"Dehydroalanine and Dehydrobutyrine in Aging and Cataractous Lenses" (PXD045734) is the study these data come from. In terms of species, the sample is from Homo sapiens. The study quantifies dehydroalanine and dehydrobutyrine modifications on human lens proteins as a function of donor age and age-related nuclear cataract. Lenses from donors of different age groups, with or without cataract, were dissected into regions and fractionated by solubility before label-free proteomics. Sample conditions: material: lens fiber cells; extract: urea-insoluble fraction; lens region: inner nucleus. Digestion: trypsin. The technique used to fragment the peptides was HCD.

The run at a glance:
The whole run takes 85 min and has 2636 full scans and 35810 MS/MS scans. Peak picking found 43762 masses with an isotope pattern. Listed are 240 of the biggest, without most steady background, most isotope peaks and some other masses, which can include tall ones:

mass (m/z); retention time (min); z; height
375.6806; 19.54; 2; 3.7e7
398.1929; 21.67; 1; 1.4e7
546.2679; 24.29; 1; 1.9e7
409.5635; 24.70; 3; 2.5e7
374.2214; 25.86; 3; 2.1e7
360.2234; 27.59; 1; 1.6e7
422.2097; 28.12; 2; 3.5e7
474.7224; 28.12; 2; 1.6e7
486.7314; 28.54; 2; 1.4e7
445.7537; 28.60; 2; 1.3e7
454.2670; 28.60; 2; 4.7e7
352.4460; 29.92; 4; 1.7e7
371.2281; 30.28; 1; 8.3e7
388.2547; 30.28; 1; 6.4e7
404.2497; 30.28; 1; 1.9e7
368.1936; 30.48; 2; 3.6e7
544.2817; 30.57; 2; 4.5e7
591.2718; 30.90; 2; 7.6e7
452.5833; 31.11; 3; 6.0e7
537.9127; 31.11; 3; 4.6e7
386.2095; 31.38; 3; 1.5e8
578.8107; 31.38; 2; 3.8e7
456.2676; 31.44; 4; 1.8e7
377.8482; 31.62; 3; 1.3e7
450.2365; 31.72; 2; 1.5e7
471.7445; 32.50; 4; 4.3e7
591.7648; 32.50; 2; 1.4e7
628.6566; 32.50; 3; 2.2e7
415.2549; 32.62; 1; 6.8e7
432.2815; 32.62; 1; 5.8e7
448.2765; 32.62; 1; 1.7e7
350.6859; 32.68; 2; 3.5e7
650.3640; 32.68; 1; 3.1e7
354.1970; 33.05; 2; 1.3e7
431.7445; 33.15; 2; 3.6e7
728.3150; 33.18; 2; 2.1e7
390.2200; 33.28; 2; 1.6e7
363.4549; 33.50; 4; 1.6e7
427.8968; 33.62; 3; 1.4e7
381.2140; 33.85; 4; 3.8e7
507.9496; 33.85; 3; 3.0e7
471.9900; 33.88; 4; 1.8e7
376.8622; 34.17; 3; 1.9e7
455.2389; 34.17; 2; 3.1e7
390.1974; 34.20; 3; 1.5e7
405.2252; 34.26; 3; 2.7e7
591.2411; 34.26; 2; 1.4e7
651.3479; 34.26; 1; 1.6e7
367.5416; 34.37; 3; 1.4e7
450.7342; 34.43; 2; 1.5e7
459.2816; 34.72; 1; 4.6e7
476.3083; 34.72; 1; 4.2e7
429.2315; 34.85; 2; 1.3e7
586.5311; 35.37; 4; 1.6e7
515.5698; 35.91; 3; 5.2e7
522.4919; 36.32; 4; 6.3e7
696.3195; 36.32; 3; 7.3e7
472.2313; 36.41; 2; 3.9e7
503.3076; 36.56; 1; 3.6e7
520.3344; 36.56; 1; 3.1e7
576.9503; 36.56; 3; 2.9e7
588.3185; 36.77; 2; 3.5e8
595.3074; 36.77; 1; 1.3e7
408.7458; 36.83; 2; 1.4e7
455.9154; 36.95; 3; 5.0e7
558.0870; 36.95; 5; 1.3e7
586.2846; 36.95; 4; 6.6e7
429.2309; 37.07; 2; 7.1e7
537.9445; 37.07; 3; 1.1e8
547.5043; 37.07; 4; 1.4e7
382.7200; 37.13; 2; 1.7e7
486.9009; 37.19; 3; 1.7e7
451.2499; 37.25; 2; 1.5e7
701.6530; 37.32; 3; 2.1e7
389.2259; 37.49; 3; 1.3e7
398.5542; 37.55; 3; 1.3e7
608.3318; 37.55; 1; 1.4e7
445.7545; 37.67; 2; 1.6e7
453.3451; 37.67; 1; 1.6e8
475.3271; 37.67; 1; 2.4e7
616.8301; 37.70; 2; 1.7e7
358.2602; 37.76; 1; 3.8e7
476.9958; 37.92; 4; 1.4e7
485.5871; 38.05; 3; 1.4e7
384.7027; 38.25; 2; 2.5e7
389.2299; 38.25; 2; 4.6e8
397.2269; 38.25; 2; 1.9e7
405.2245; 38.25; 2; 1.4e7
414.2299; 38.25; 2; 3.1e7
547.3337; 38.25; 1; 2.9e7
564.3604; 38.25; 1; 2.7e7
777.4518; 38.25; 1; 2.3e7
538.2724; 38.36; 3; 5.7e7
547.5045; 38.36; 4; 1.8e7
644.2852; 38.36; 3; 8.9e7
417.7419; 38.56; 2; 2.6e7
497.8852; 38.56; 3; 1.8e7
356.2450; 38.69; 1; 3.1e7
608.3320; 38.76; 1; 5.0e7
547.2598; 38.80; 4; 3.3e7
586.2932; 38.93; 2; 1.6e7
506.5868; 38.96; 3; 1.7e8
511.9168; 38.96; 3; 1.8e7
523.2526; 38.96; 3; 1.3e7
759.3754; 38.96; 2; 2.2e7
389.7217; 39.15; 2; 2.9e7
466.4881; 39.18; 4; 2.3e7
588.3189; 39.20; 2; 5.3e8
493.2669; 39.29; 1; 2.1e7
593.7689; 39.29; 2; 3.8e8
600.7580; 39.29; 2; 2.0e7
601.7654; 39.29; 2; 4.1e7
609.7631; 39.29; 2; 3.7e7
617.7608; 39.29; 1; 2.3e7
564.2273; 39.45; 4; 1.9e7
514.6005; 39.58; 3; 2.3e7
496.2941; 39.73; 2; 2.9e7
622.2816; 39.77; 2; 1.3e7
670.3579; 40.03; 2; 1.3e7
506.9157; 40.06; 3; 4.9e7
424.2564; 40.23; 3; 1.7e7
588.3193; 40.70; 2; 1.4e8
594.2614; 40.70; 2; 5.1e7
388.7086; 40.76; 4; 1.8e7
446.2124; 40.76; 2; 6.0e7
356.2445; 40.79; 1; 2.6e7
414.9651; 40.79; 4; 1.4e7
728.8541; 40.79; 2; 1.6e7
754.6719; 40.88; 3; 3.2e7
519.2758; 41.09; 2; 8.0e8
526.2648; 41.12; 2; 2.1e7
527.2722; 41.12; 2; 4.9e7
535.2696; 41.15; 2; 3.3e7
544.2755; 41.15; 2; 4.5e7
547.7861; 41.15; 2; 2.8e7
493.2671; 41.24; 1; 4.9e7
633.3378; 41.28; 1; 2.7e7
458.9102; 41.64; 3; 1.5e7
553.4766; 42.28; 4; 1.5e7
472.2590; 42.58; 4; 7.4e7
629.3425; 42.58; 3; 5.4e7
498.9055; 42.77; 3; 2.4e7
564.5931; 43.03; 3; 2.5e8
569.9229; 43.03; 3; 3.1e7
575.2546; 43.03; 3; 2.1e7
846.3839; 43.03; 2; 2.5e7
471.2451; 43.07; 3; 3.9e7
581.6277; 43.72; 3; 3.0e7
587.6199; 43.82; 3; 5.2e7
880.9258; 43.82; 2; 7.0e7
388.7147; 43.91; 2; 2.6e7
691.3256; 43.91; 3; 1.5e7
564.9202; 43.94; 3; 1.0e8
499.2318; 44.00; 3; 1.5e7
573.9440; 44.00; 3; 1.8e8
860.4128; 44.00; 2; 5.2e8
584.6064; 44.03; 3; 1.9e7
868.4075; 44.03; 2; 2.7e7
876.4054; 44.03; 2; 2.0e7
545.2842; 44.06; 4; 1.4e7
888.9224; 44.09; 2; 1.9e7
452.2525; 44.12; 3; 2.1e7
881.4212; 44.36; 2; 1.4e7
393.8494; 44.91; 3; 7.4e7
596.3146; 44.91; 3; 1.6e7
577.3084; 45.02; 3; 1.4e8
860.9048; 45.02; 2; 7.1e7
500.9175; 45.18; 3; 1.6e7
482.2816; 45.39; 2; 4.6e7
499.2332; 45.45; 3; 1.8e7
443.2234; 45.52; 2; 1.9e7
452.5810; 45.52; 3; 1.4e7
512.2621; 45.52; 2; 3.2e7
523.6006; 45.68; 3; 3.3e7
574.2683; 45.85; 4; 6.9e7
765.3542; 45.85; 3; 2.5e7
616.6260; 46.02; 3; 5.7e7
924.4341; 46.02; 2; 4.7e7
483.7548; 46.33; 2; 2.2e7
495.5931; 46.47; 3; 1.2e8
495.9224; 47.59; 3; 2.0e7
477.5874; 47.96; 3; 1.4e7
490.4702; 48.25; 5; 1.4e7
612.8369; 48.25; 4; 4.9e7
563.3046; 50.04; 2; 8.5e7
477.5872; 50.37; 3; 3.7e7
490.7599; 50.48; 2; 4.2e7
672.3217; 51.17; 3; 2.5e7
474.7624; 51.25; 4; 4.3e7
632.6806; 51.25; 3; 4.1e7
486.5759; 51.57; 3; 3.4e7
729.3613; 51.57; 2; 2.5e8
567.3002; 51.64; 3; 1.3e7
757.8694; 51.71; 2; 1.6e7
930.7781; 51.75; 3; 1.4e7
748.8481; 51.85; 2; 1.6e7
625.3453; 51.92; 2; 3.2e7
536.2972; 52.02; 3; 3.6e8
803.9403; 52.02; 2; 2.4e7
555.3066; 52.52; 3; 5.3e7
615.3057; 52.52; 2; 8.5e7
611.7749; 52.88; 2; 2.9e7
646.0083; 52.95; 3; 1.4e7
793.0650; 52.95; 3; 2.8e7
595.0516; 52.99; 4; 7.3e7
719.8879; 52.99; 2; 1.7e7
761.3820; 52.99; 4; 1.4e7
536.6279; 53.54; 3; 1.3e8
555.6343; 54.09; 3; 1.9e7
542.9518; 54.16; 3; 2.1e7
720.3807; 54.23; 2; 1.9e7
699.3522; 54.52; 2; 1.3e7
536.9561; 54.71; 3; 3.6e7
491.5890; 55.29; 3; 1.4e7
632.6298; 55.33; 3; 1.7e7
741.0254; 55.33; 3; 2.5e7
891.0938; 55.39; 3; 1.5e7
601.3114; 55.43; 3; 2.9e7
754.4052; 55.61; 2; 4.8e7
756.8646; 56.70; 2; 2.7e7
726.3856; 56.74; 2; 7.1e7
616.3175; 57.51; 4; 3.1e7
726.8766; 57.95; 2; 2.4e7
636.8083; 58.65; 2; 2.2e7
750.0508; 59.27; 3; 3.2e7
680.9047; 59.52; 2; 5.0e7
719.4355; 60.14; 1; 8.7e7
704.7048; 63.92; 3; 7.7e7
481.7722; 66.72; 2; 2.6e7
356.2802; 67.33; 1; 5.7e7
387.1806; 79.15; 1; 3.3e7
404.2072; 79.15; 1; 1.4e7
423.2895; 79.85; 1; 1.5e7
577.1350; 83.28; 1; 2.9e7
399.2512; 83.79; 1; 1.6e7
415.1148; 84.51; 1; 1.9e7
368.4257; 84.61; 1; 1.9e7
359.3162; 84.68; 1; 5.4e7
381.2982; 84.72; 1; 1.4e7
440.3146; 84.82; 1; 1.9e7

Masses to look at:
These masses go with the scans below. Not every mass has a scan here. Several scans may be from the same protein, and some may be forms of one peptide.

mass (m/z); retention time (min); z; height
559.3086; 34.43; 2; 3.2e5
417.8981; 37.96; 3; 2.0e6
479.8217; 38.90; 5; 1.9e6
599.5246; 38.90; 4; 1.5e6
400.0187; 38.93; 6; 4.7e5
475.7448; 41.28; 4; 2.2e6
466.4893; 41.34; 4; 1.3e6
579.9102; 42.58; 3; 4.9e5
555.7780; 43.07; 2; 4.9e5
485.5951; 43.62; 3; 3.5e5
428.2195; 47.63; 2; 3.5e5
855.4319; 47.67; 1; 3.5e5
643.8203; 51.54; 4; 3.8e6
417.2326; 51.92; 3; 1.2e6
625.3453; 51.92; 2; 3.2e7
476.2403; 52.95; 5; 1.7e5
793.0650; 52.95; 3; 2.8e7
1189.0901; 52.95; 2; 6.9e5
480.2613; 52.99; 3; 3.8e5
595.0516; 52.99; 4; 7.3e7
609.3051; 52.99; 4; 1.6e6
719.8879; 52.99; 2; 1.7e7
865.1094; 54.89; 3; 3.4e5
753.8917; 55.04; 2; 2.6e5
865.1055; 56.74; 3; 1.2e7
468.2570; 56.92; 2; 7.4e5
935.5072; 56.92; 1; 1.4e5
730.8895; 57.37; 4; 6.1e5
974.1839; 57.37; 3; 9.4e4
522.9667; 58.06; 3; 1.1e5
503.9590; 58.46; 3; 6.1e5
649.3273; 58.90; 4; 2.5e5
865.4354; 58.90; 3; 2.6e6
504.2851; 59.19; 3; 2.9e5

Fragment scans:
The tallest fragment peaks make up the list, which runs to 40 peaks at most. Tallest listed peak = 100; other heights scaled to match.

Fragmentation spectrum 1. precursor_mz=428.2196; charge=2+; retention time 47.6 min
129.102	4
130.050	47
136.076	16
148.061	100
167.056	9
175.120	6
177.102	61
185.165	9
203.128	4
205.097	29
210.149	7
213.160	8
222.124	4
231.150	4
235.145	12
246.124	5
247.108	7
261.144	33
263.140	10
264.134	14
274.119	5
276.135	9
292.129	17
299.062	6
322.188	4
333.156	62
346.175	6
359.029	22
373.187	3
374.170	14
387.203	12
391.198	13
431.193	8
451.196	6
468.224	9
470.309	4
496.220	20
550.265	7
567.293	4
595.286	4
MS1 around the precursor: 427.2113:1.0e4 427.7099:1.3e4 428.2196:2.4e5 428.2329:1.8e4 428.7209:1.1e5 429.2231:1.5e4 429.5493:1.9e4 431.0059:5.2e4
Ion assignments: 148.061: y1 +E, 261.144: y2 +L, 205.097: b2 +GF, 333.156: b3 +Q, 496.220: b4 +Y, 595.286: b5 +V, 130.050: y1-H2O, 177.102: a2, 468.224: a4, 567.293: a5, 185.165: int VL-CO, 213.160: int VL, 235.145: int YV-CO, 263.140: int YV, 264.134: int QY-CO, 276.135: int FQ, 292.129: int QY, 391.198: int QYV, 136.076: Y immonium
Possible peptides:
1. GFQYVLE 0.95

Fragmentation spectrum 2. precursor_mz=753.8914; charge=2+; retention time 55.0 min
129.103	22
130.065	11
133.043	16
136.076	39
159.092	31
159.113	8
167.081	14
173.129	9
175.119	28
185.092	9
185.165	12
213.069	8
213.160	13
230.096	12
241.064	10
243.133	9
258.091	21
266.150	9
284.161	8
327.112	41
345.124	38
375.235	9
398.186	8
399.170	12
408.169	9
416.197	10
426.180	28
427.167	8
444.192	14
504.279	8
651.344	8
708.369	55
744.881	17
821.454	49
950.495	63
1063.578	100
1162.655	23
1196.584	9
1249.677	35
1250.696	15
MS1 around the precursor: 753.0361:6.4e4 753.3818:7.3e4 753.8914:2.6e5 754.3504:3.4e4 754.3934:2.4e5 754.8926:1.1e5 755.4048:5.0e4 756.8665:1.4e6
Ion assignments: 175.119: y1 +R, 375.235: y3 +TV, 504.279: y4 +E, 651.344: y5 +F, 708.369: y6 +G, 821.454: y7 +L, 950.495: y8 +E, 1063.578: y9 +L, 1162.655: y10 +V, 1249.677: y11 +S, 258.091: b2 +C[+57.0215]P, 345.124: b3 +S, 444.192: b4 +V, 327.112: b3-H2O, 426.180: b4-H2O, 133.043: a1, 230.096: a2, 416.197: a4, 744.881: parent-H2O^2, 167.081: int PS-H2O, 185.092: int PS, 185.165: int VL-CO, 213.160: int VL, 243.133: int LE, 266.150: int PSV-H2O, 284.161: int PSV
Possible peptides:
1. C[+57.0215]PSVLELGFETVR 0.99

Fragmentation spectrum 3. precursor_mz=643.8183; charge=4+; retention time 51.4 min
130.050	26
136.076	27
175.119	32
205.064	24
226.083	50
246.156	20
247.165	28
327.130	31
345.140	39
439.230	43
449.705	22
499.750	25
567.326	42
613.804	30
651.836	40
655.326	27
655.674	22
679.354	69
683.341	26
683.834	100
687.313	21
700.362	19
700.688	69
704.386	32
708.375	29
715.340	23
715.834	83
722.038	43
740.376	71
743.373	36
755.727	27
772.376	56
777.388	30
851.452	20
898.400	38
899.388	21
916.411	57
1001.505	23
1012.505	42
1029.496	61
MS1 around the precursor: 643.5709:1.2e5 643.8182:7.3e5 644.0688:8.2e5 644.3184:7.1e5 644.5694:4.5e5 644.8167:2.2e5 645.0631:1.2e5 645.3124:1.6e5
Ion assignments: 175.119: y1 +R, 439.230: y3 +YT, 567.326: y4 +K, 704.386: y5 +H, 851.452: y6 +F, 499.750: y7^2 +M[+15.9949], 613.804: y9^2 +ID, 687.313: y10^2 +M[+15.9949], 715.834: y11^2 +G, 772.376: y12^2 +I, 700.688: y17^3, 743.373: y18^3 +Q, 130.050: b1 +[+42.0106]-S, 345.140: b3 +NT, 916.411: b8, 1029.496: b9 +I, 655.326: y10-CH4SO^2, 683.834: y11-CH4SO^2, 740.376: y12-CH4SO^2, 226.083: b2-H2O, 327.130: b3-H2O, 898.400: b8-H2O, 899.388: b8-NH3, 449.705: b8-H2O^2, 1001.505: a9, 205.064: int GM[+15.9949], 136.076: Y immonium
Possible peptides:
1. [+42.0106]-SNTQAERSIIGM[+15.9949]IDM[+15.9949]FHKYTR 0.98

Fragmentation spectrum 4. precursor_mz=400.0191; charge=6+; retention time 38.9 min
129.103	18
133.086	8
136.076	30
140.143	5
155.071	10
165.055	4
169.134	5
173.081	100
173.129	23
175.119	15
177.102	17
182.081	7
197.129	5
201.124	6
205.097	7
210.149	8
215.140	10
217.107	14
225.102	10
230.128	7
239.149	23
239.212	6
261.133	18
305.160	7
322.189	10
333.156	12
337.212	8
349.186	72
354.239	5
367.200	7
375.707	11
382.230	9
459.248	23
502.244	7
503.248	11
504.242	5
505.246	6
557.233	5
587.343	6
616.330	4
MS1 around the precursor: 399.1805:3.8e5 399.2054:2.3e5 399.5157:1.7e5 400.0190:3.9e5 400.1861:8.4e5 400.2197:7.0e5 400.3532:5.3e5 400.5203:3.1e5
Ion assignments: 175.119: y1 +R, 322.189: y2 +F, 459.248: y3 +H, 230.128: y3^2, 587.343: y4 +K, 375.707: y5^2 +Y, 505.246: y8^2 +SGD, 205.097: b2 +GF, 333.156: b3 +Q, 177.102: a2, 305.160: a3, 136.076: Y immonium
Possible peptides:
1. GFQYVLEC[+57.0215]DHHSGDYKHFR 0.90

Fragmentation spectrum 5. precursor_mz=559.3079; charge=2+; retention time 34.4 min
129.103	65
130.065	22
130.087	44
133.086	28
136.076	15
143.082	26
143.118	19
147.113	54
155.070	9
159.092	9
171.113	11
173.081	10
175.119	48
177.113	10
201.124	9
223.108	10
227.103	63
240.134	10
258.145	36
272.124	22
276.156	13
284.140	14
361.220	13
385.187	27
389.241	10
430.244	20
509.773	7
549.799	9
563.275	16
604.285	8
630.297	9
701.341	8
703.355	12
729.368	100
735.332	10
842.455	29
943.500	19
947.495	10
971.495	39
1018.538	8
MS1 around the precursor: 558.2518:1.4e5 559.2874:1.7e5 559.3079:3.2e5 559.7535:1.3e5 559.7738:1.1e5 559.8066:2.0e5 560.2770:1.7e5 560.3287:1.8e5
Ion assignments: 147.113: y1 +K, 276.156: y2 +Q[+0.9840], 389.241: y3 +I, 947.495: y7, 1018.538: y8 +A, 509.773: y8^2, 171.113: b2 +VA, 729.368: b6, 842.455: b7 +I, 971.495: b8 +Q[+0.9840], 129.103: y1-H2O, 130.087: y1-NH3, 258.145: y2-H2O, 143.118: a2, 943.500: a8, 159.092: W immonium
Possible peptides:
1. VATRWDIQ[+0.9840]K 0.99

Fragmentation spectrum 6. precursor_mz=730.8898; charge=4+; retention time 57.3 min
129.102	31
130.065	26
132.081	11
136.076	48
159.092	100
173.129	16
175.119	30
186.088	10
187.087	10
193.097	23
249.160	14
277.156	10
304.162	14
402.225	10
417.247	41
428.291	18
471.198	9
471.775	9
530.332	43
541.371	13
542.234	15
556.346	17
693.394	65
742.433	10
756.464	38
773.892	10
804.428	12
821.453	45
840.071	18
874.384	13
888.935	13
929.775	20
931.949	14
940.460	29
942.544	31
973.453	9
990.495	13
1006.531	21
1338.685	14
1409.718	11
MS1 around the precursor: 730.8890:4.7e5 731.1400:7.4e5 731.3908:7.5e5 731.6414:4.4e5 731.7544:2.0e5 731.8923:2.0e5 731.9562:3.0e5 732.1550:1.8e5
Ion assignments: 175.119: y1 +R, 304.162: y2 +E, 417.247: y3 +L, 530.332: y4 +I, 693.394: y5 +Y, 821.453: y6 +Q, 1006.531: y8 +GQ, 1338.685: y11 +GFQ, 1409.718: y12 +A, 773.892: y13^2 +H, 940.460: y16^2 +GFE, 428.291: b4, 541.371: b5 +L, 756.464: b8 +SGA, 942.544: b9 +W, 471.775: b9^2, 804.428: y6-NH3, 402.225: y6-H2O^2, 931.949: y16-NH3^2, 173.129: a2, 186.088: int QG, 249.160: int YI-CO, 277.156: int YI, 471.198: int GFEH, 136.076: Y immonium, 159.092: W immonium
Possible peptides:
1. SLKVLSGAWVGFEHAGFQGQQYILER 0.99

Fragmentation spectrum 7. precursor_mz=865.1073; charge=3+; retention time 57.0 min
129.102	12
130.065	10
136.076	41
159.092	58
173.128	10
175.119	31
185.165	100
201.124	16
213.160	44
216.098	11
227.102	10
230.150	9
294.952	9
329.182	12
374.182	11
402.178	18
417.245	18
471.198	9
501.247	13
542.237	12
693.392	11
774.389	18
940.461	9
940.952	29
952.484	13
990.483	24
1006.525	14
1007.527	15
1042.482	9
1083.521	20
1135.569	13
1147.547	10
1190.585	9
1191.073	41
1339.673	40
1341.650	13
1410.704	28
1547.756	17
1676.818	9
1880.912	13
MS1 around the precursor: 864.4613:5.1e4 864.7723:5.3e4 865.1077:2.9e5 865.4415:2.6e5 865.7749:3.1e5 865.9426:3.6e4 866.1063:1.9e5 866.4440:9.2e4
Ion assignments: 175.119: y1 +R, 417.245: y3 +LE, 693.392: y5 +YI, 1006.525: y8 +GQQ, 1135.569: y9 +Q[+0.9840], 1339.673: y11 +GF, 1410.704: y12 +A, 1547.756: y13 +H, 774.389: y13^2, 1676.818: y14 +E, 1880.912: y16 +GF, 940.952: y16^2, 990.483: y17^2 +V, 1083.521: y18^2 +W, 1147.547: y20^2 +GA, 1191.073: y21^2 +S, 213.160: b2 +VL, 185.165: a2, 173.128: int LS-CO, 201.124: int LS, 216.098: int SGA, 329.182: int LSGA, 402.178: int SGAW, 471.198: int GFEH, 136.076: Y immonium, 159.092: W immonium, 1007.527: y8+i
Possible peptides:
1. VLSGAWVGFEHAGFQ[+0.9840]GQQYILER 0.45
2. VLSGAWVGFEHAGFQGQQ[+0.9840]YILER 0.30
3. VLSGAWVGFEHAGFQGQ[+0.9840]QYILER 0.20

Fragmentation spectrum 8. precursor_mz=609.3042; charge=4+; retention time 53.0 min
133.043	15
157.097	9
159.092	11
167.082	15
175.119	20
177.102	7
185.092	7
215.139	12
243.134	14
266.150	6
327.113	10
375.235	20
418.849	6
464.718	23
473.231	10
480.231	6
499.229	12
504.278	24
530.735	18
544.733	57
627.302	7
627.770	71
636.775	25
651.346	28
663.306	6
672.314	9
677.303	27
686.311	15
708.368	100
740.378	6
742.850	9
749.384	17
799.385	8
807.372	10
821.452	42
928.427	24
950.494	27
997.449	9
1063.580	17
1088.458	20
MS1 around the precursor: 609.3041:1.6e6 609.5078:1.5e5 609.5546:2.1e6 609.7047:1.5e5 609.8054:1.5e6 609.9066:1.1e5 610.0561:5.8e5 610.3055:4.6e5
Ion assignments: 175.119: y1 +R, 375.235: y3 +TV, 504.278: y4 +E, 651.346: y5 +F, 708.368: y6 +G, 821.452: y7 +L, 950.494: y8 +E, 1063.580: y9 +L, 480.231: b3 +RH[+57.0215]E, 627.302: b4 +F, 799.385: b6 +TA, 928.427: b7 +E, 464.718: b7^2, 1088.458: b8 +C[+57.0215], 544.733: b8^2, 636.775: b10^2 +PS, 686.311: b11^2 +V, 742.850: b12^2 +L, 807.372: b13^2 +E, 627.770: b10-H2O^2, 677.303: b11-H2O^2, 157.097: int PS-CO, 167.082: int PS-H2O, 185.092: int PS, 215.139: int LE-CO, 243.134: int LE, 133.043: C(cam) immonium
Possible peptides:
1. RH[+57.0215]EFTAEC[+57.0215]PSVLELGFETVR 0.45
2. [+57.0215]-RHEFTAEC[+57.0215]PSVLELGFETVR 0.15
3. RHE[+57.0215]FTAEC[+57.0215]PSVLELGFETVR 0.15

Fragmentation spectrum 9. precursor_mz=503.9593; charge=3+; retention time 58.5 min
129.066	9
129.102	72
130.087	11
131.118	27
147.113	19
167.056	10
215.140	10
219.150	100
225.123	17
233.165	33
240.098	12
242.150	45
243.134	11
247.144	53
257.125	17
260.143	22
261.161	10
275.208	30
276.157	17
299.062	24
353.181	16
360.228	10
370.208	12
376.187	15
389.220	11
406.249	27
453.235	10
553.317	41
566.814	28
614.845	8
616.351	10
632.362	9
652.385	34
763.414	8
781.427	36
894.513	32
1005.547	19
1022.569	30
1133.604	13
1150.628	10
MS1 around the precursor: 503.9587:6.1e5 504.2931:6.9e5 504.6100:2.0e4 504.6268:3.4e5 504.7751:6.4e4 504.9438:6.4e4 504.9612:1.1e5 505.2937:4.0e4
Ion assignments: 147.113: y1 +K, 275.208: y2 +K, 406.249: y3 +M, 553.317: y4 +F, 652.385: y5 +V, 781.427: y6 +E, 894.513: y7 +L, 1022.569: y8 +Q, 1150.628: y9 +Q, 632.362: y10^2 +L, 247.144: b2 +VF, 360.228: b3 +L, 616.351: b5 +QQ, 129.102: y1-H2O, 130.087: y1-NH3, 389.220: y3-NH3, 763.414: y6-H2O, 1005.547: y8-NH3, 1133.604: y9-NH3, 566.814: y9-H2O^2, 219.150: a2, 215.140: int LE-CO, 225.123: int LE-H2O, 233.165: int FL-CO, 242.150: int LQ, 243.134: int LE, 257.125: int QQ, 260.143: int MK, 261.161: int FL, 370.208: int LQQ, 376.187: int EVF
Possible peptides:
1. VFLQQLEVFMKK 0.99

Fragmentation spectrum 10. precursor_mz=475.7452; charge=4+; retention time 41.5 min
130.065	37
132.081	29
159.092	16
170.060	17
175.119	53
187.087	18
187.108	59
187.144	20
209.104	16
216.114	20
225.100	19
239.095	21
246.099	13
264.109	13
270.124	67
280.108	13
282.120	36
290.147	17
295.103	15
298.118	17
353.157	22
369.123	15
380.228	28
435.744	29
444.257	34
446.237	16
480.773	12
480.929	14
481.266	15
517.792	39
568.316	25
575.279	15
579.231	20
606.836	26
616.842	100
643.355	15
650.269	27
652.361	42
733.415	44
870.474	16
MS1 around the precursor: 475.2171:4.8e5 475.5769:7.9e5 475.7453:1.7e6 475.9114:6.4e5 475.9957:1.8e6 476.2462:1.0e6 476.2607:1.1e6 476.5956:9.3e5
Ion assignments: 175.119: y1 +R, 380.228: y6^2, 444.257: y7^2 +Q, 517.792: y8^2 +F, 568.316: y9^2 +T, 616.842: y10^2 +P, 652.361: y11^2 +A, 480.929: y12^3 +H, 643.355: y5-NH3, 870.474: y7-NH3, 435.744: y7-NH3^2, 298.118: b2-H2O, 579.231: b5-H2O, 650.269: b6-H2O, 209.104: int HA, 225.100: int SH, 264.109: int GSH-H2O, 282.120: int GSH, 353.157: int GSHA, 159.092: W immonium, 481.266: y12^3+i
Possible peptides:
1. EWGSHAPTFQVQ[+0.9840]SIRR 0.90

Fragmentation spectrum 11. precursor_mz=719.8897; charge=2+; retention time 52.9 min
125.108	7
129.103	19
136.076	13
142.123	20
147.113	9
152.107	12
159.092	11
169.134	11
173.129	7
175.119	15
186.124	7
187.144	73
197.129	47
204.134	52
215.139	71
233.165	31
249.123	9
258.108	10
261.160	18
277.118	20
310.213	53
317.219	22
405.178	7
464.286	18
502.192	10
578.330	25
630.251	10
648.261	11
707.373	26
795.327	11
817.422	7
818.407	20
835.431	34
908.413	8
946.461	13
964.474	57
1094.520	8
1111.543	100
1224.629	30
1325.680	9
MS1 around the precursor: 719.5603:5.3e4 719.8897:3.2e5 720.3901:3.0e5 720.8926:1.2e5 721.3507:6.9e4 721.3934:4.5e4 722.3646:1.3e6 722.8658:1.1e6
Ion assignments: 147.113: y1 +K, 204.134: y2 +G, 317.219: y3 +L, 464.286: y4 +F, 578.330: y5 +N, 707.373: y6 +E, 835.431: y7 +Q, 964.474: y8 +E, 1111.543: y9 +F, 1224.629: y10 +I, 1325.680: y11 +T, 215.139: b2 +LT, 129.103: y1-H2O, 186.124: y2-H2O, 817.422: y7-H2O, 818.407: y7-NH3, 946.461: y8-H2O, 1094.520: y9-NH3, 197.129: b2-H2O, 310.213: b3-H2O, 187.144: a2, 233.165: int IF-CO, 249.123: int FE-CO, 258.108: int EQ, 261.160: int IF, 277.118: int FE, 405.178: int FEQ
Possible peptides:
1. LTIFEQENFLGK 0.99

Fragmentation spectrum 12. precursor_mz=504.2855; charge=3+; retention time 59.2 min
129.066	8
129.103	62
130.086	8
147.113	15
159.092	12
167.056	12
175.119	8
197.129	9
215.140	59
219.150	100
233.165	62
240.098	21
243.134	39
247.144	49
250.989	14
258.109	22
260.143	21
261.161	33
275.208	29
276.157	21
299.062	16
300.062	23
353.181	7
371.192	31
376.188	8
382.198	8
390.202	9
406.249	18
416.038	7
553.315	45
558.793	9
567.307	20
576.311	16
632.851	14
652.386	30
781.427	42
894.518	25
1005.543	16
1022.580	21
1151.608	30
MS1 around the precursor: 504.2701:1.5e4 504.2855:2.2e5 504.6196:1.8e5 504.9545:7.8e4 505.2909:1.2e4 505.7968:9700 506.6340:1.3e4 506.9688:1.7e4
Relative to scan 9, the neutral mass is about 0.98 Da heavier. The peaks in common include scan 9's y1, y2, y3, y4, y5, y6, y7 and y8. Shifted by that mass, divided by the ion's charge: scan 9's y9 to 1151.608, y10^2 to 632.851.
Ion assignments: 147.113: y1 +K, 275.208: y2 +K, 406.249: y3 +M, 553.315: y4 +F, 652.386: y5 +V, 781.427: y6 +E, 894.518: y7 +L, 1022.580: y8 +Q, 1151.608: y9 +Q[+0.9840], 576.311: y9^2, 632.851: y10^2 +L, 247.144: b2 +VF, 129.103: y1-H2O, 130.086: y1-NH3, 1005.543: y8-NH3, 567.307: y9-H2O^2, 219.150: a2, 215.140: int LQ[+0.9840]-CO, 233.165: int FL-CO, 243.134: int LQ[+0.9840], 258.109: int Q[+0.9840]Q, 260.143: int MK, 261.161: int FL, 371.192: int LQ[+0.9840]Q, 376.188: int EVF, 390.202: int FLQ[+0.9840]
Possible peptides:
1. VFLQ[+0.9840]QLEVFMKK 0.95
2. VFLQQ[+0.9840]LEVFMKK 0.05

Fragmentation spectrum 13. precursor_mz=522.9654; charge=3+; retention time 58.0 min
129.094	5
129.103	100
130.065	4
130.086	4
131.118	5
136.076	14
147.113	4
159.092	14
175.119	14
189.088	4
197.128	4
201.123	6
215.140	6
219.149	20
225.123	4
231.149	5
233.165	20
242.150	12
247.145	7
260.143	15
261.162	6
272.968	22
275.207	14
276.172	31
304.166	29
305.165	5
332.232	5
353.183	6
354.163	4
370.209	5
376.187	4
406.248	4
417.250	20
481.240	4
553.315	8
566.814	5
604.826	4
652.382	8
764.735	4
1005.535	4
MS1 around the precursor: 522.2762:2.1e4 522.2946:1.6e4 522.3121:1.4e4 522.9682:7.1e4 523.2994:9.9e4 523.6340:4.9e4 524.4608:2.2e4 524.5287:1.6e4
Against scan 9, the neutral mass is about 57.02 Da heavier. The peaks in common include scan 9's y1, y2, y3, y4 and y5. Shifted by that mass: scan 9's b2 to 304.166, b3 to 417.250.
Ion assignments: 147.113: y1 +K, 275.207: y2 +K, 406.248: y3 +M, 553.315: y4 +F, 652.382: y5 +V, 304.166: b2 +[+57.0215]-VF, 417.250: b3 +L, 130.086: y1-NH3, 1005.535: y8-NH3, 566.814: y9-H2O^2, 129.103: a1, 276.172: a2, 219.149: int VF-CO, 233.165: int FL-CO, 242.150: int LQ, 247.145: int VF, 260.143: int MK, 261.162: int FL, 370.209: int LQQ, 376.187: int EVF
Possible peptides:
1. [+57.0215]-VFLQQLEVFMKK 0.70

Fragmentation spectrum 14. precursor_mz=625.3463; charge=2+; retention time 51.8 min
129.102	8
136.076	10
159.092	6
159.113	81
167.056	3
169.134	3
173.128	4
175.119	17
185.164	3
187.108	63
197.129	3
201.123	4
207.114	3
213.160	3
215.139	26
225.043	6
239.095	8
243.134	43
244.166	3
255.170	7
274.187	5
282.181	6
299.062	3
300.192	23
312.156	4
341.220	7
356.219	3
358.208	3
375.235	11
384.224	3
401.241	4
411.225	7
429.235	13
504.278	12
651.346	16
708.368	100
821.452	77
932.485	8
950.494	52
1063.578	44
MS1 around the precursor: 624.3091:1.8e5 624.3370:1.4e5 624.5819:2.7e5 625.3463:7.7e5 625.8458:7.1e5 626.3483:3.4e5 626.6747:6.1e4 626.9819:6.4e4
Against scan 2, this peptide measures about 257.09 Da lighter. Shared peaks include scan 2's y1, y3, y4, y5, y6, y7, y8 and y9. Shifted by that mass: scan 2's b4 to 187.108 (b2 here).
Ion assignments: 175.119: y1 +R, 274.187: y2 +V, 375.235: y3 +T, 504.278: y4 +E, 651.346: y5 +F, 708.368: y6 +G, 821.452: y7 +L, 411.225: y7^2, 950.494: y8 +E, 1063.578: y9 +L, 187.108: b2 +SV, 300.192: b3 +L, 429.235: b4 +E, 358.208: y3-NH3, 932.485: y8-H2O, 282.181: b3-H2O, 159.113: a2, 401.241: a4, 173.128: int TV-CO, 185.164: int VL-CO, 201.123: int TV, 213.160: int VL, 215.139: int LE-CO, 243.134: int LE, 356.219: int LEL
Possible peptides:
1. SVLELGFETVR 0.99

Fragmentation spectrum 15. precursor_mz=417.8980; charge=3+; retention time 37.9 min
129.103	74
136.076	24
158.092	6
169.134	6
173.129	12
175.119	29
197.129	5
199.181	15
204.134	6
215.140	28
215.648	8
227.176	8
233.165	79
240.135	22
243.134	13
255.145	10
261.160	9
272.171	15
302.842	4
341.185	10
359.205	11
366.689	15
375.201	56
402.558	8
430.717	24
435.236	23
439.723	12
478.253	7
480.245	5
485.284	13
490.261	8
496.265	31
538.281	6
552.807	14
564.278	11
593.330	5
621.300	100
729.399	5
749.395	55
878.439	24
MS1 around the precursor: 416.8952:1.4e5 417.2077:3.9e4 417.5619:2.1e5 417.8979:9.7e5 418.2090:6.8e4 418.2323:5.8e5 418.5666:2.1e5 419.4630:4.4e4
Ion assignments: nothing assigned
Possible peptides: no confident match

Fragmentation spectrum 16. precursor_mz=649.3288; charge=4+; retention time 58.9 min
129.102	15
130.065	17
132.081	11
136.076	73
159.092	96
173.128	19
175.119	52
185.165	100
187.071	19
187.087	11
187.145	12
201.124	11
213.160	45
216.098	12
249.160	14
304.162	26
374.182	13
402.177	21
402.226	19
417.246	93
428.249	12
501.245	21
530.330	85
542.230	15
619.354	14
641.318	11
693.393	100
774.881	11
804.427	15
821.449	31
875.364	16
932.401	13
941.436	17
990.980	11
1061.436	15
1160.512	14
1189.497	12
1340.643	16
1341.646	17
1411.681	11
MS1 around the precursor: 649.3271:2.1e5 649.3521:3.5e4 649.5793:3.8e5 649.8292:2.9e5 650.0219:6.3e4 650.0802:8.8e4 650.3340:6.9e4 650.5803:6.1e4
Relative to scan 6, this peptide measures about 326.24 Da lighter. Shared peaks include scan 6's y1, y2, y3, y4, y5 and y6.
Ion assignments: 175.119: y1 +R, 304.162: y2 +E, 417.246: y3 +L, 530.330: y4 +I, 693.393: y5 +Y, 821.449: y6 +Q, 1340.643: y11, 1411.681: y12 +A, 774.881: y13^2 +H, 941.436: y16^2 +GFE, 990.980: y17^2 +V, 213.160: b2 +VL, 428.249: b5 +SGA, 804.427: y6-NH3, 402.226: y6-H2O^2, 185.165: a2, 173.128: int LS-CO, 187.071: int Q[+0.9840]G, 201.124: int LS, 216.098: int SGA, 402.177: int SGAW, 136.076: Y immonium, 159.092: W immonium, 1341.646: y11+i
Possible peptides:
1. VLSGAWVGFEHAGFQ[+0.9840]GQ[+0.9840]QYILER 0.90

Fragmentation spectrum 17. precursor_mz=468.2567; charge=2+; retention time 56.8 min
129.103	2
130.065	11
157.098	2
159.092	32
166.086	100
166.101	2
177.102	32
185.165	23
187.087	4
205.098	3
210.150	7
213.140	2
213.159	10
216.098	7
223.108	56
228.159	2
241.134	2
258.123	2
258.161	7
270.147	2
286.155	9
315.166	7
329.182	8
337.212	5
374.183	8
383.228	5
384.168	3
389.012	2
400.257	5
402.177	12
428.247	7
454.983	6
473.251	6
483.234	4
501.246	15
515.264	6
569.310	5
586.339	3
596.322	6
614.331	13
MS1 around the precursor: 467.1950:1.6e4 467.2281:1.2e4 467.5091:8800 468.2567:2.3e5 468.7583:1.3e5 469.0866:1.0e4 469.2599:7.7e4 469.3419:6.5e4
Ion assignments: 166.086: y1 +F, 223.108: y2 +G, 213.159: b2 +VL, 428.247: b5 +SGA, 614.331: b6 +W, 205.098: y2-H2O, 596.322: b6-H2O, 185.165: a2, 400.257: a5, 586.339: a6, 129.103: int VG-CO, 157.098: int VG, 216.098: int SGA, 258.123: int AW, 258.161: int WV-CO, 286.155: int WV, 329.182: int LSGA, 402.177: int SGAW, 159.092: W immonium
Possible peptides:
1. VLSGAWVGF 0.99

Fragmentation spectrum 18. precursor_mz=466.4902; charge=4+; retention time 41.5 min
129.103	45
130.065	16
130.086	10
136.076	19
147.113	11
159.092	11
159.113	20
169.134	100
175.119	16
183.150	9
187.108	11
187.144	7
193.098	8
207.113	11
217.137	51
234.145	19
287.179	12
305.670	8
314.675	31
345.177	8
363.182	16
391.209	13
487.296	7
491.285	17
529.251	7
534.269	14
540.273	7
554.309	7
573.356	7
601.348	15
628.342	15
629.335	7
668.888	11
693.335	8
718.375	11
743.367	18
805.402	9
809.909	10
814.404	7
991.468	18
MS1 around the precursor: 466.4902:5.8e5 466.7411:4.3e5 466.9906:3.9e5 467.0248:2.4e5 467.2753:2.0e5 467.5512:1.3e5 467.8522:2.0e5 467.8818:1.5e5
Ion assignments: nothing assigned
Possible peptides: no peptide assigned

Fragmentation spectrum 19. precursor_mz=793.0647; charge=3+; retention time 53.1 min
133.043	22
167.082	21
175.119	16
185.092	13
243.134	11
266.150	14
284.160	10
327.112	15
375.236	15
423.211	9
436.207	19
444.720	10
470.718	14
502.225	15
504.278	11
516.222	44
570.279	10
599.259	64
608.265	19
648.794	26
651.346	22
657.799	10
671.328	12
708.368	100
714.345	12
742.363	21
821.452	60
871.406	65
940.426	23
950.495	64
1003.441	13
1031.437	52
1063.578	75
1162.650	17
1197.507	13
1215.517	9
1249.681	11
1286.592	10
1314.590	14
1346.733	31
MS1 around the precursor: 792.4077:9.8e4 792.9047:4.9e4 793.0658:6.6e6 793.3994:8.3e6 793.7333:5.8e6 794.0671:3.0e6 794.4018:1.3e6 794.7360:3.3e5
Relative to scan 2, this peptide measures about 870.40 Da heavier. Shared peaks include that scan's y4, y5, y6, y7, y8, y9, y10 and y11. Moved by the same mass: scan 2's b3 to 1215.517 (b10 here), b4 to 1314.590 (b11 here).
Ion assignments: 175.119: y1 +R, 375.236: y3 +TV, 504.278: y4 +E, 651.346: y5 +F, 708.368: y6 +G, 821.452: y7 +L, 950.495: y8 +E, 1063.578: y9 +L, 1162.650: y10 +V, 1249.681: y11 +S, 1346.733: y12 +P, 423.211: b3 +RHE, 570.279: b4 +F, 671.328: b5 +T, 742.363: b6 +A, 871.406: b7 +E, 436.207: b7^2, 1031.437: b8 +C[+57.0215], 516.222: b8^2, 1215.517: b10 +PS, 608.265: b10^2, 1314.590: b11 +V, 657.799: b11^2, 714.345: b12^2 +L, 1197.507: b10-H2O, 599.259: b10-H2O^2, 648.794: b11-H2O^2, 1003.441: a8, 1286.592: a11, 167.082: int PS-H2O, 185.092: int PS, 243.134: int LE, 266.150: int PSV-H2O, 284.160: int PSV, 133.043: C(cam) immonium
Possible peptides:
1. RHEFTAEC[+57.0215]PSVLELGFETVR 0.99

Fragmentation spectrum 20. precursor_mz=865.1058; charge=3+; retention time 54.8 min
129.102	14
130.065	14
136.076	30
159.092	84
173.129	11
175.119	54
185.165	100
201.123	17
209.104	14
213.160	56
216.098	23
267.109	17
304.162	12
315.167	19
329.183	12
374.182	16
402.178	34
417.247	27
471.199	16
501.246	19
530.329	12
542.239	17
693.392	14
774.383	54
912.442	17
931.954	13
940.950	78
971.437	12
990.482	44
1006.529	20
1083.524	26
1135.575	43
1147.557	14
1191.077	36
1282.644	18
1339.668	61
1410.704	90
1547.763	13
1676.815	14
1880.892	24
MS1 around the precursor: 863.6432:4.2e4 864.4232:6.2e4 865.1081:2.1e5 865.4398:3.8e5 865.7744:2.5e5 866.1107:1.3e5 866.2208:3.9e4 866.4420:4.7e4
Against scan 16, this peptide measures about 0.99 Da lighter. Recurring here: scan 16's b2, y1, y2, y3, y4 and y5. Shifted by that mass, divided by the ion's charge: scan 16's y11 to 1339.668, y12 to 1410.704, y13^2 to 774.383, y16^2 to 940.950, y17^2 to 990.482.
Ion assignments: 175.119: y1 +R, 304.162: y2 +E, 417.247: y3 +L, 530.329: y4 +I, 693.392: y5 +Y, 1006.529: y8 +GQQ, 1135.575: y9 +Q[+0.9840], 1282.644: y10 +F, 1339.668: y11 +G, 1410.704: y12 +A, 1547.763: y13 +H, 774.383: y13^2, 1676.815: y14 +E, 912.442: y15^2 +F, 1880.892: y16 +G, 940.950: y16^2, 990.482: y17^2 +V, 1083.524: y18^2 +W, 1147.557: y20^2 +GA, 1191.077: y21^2 +S, 213.160: b2 +VL, 931.954: y16-H2O^2, 185.165: a2, 173.129: int LS-CO, 201.123: int LS, 209.104: int HA, 216.098: int SGA, 267.109: int EH, 329.183: int LSGA, 402.178: int SGAW, 471.199: int GFEH, 136.076: Y immonium, 159.092: W immonium
Possible peptides:
1. VLSGAWVGFEHAGFQ[+0.9840]GQQYILER 0.98

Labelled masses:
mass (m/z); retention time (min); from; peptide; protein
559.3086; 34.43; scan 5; VATRWDIQ[+0.9840]K; BHMT (or a close relative)
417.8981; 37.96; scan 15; unassigned; -
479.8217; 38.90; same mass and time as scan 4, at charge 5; GFQYVLEC[+57.0215]DHHSGDYKHFR; CRYBA4
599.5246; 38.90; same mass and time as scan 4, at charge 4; GFQYVLEC[+57.0215]DHHSGDYKHFR; CRYBA4
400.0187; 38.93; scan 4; GFQYVLEC[+57.0215]DHHSGDYKHFR; CRYBA4
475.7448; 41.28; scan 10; EWGSHAPTFQVQ[+0.9840]SIRR; CRYBA4
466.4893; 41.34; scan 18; unassigned; -
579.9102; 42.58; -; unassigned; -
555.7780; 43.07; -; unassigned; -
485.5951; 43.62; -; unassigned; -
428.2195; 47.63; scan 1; GFQYVLE; CRYBA4
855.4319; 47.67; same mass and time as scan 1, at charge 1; GFQYVLE; CRYBA4
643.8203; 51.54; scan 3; [+42.0106]-SNTQAERSIIGM[+15.9949]IDM[+15.9949]FHKYTR; S100A7
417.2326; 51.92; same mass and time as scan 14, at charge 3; SVLELGFETVR; CRYBA4
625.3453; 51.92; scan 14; SVLELGFETVR; CRYBA4
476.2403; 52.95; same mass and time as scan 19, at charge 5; RHEFTAEC[+57.0215]PSVLELGFETVR; CRYBA4
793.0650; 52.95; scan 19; RHEFTAEC[+57.0215]PSVLELGFETVR; CRYBA4
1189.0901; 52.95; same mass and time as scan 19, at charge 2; RHEFTAEC[+57.0215]PSVLELGFETVR; CRYBA4
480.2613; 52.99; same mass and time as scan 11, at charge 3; LTIFEQENFLGK; CRYBA4
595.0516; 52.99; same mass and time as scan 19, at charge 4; RHEFTAEC[+57.0215]PSVLELGFETVR; CRYBA4
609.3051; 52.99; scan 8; RH[+57.0215]EFTAEC[+57.0215]PSVLELGFETVR (only a guess); CRYBA4, if the peptide is right
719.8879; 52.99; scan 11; LTIFEQENFLGK; CRYBA4
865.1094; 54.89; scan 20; VLSGAWVGFEHAGFQ[+0.9840]GQQYILER; CRYBA4
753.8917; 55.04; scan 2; C[+57.0215]PSVLELGFETVR; CRYBA4
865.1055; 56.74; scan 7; VLSGAWVGFEHAGFQ[+0.9840]GQQYILER (site uncertain); CRYBA4
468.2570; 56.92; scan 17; VLSGAWVGF; CRYBA4
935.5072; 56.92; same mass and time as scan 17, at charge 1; VLSGAWVGF; CRYBA4
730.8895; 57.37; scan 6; SLKVLSGAWVGFEHAGFQGQQYILER; CRYBA4
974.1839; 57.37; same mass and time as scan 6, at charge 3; SLKVLSGAWVGFEHAGFQGQQYILER; CRYBA4
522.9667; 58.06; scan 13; [+57.0215]-VFLQQLEVFMKK (uncertain); BHMT, if the peptide is right
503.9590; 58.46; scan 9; VFLQQLEVFMKK; BHMT
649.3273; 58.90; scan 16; VLSGAWVGFEHAGFQ[+0.9840]GQ[+0.9840]QYILER; CRYBA4
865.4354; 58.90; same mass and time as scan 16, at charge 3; VLSGAWVGFEHAGFQ[+0.9840]GQ[+0.9840]QYILER; CRYBA4
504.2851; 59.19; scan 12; VFLQ[+0.9840]QLEVFMKK (site uncertain); BHMT

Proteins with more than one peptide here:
- Scans 1, 2, 4, 6, 7, 10, 11, 14, 16, 17, 19 and 20: 10 peptides of Beta-crystallin A4 (CRYBA4, P53673). These scans cover residues 26-71, 107-118 and 159-193 of its 196 residues. Scan 8 may belong here too.
- Scans 5, 9 and 12: 2 peptides of Betaine--homocysteine S-methyltransferase 1 (BHMT, Q93088). These scans cover residues 140-151 and 275-283 of its 406 residues. 1 of the peptides could also come from a close relative. Scan 13 may belong here too.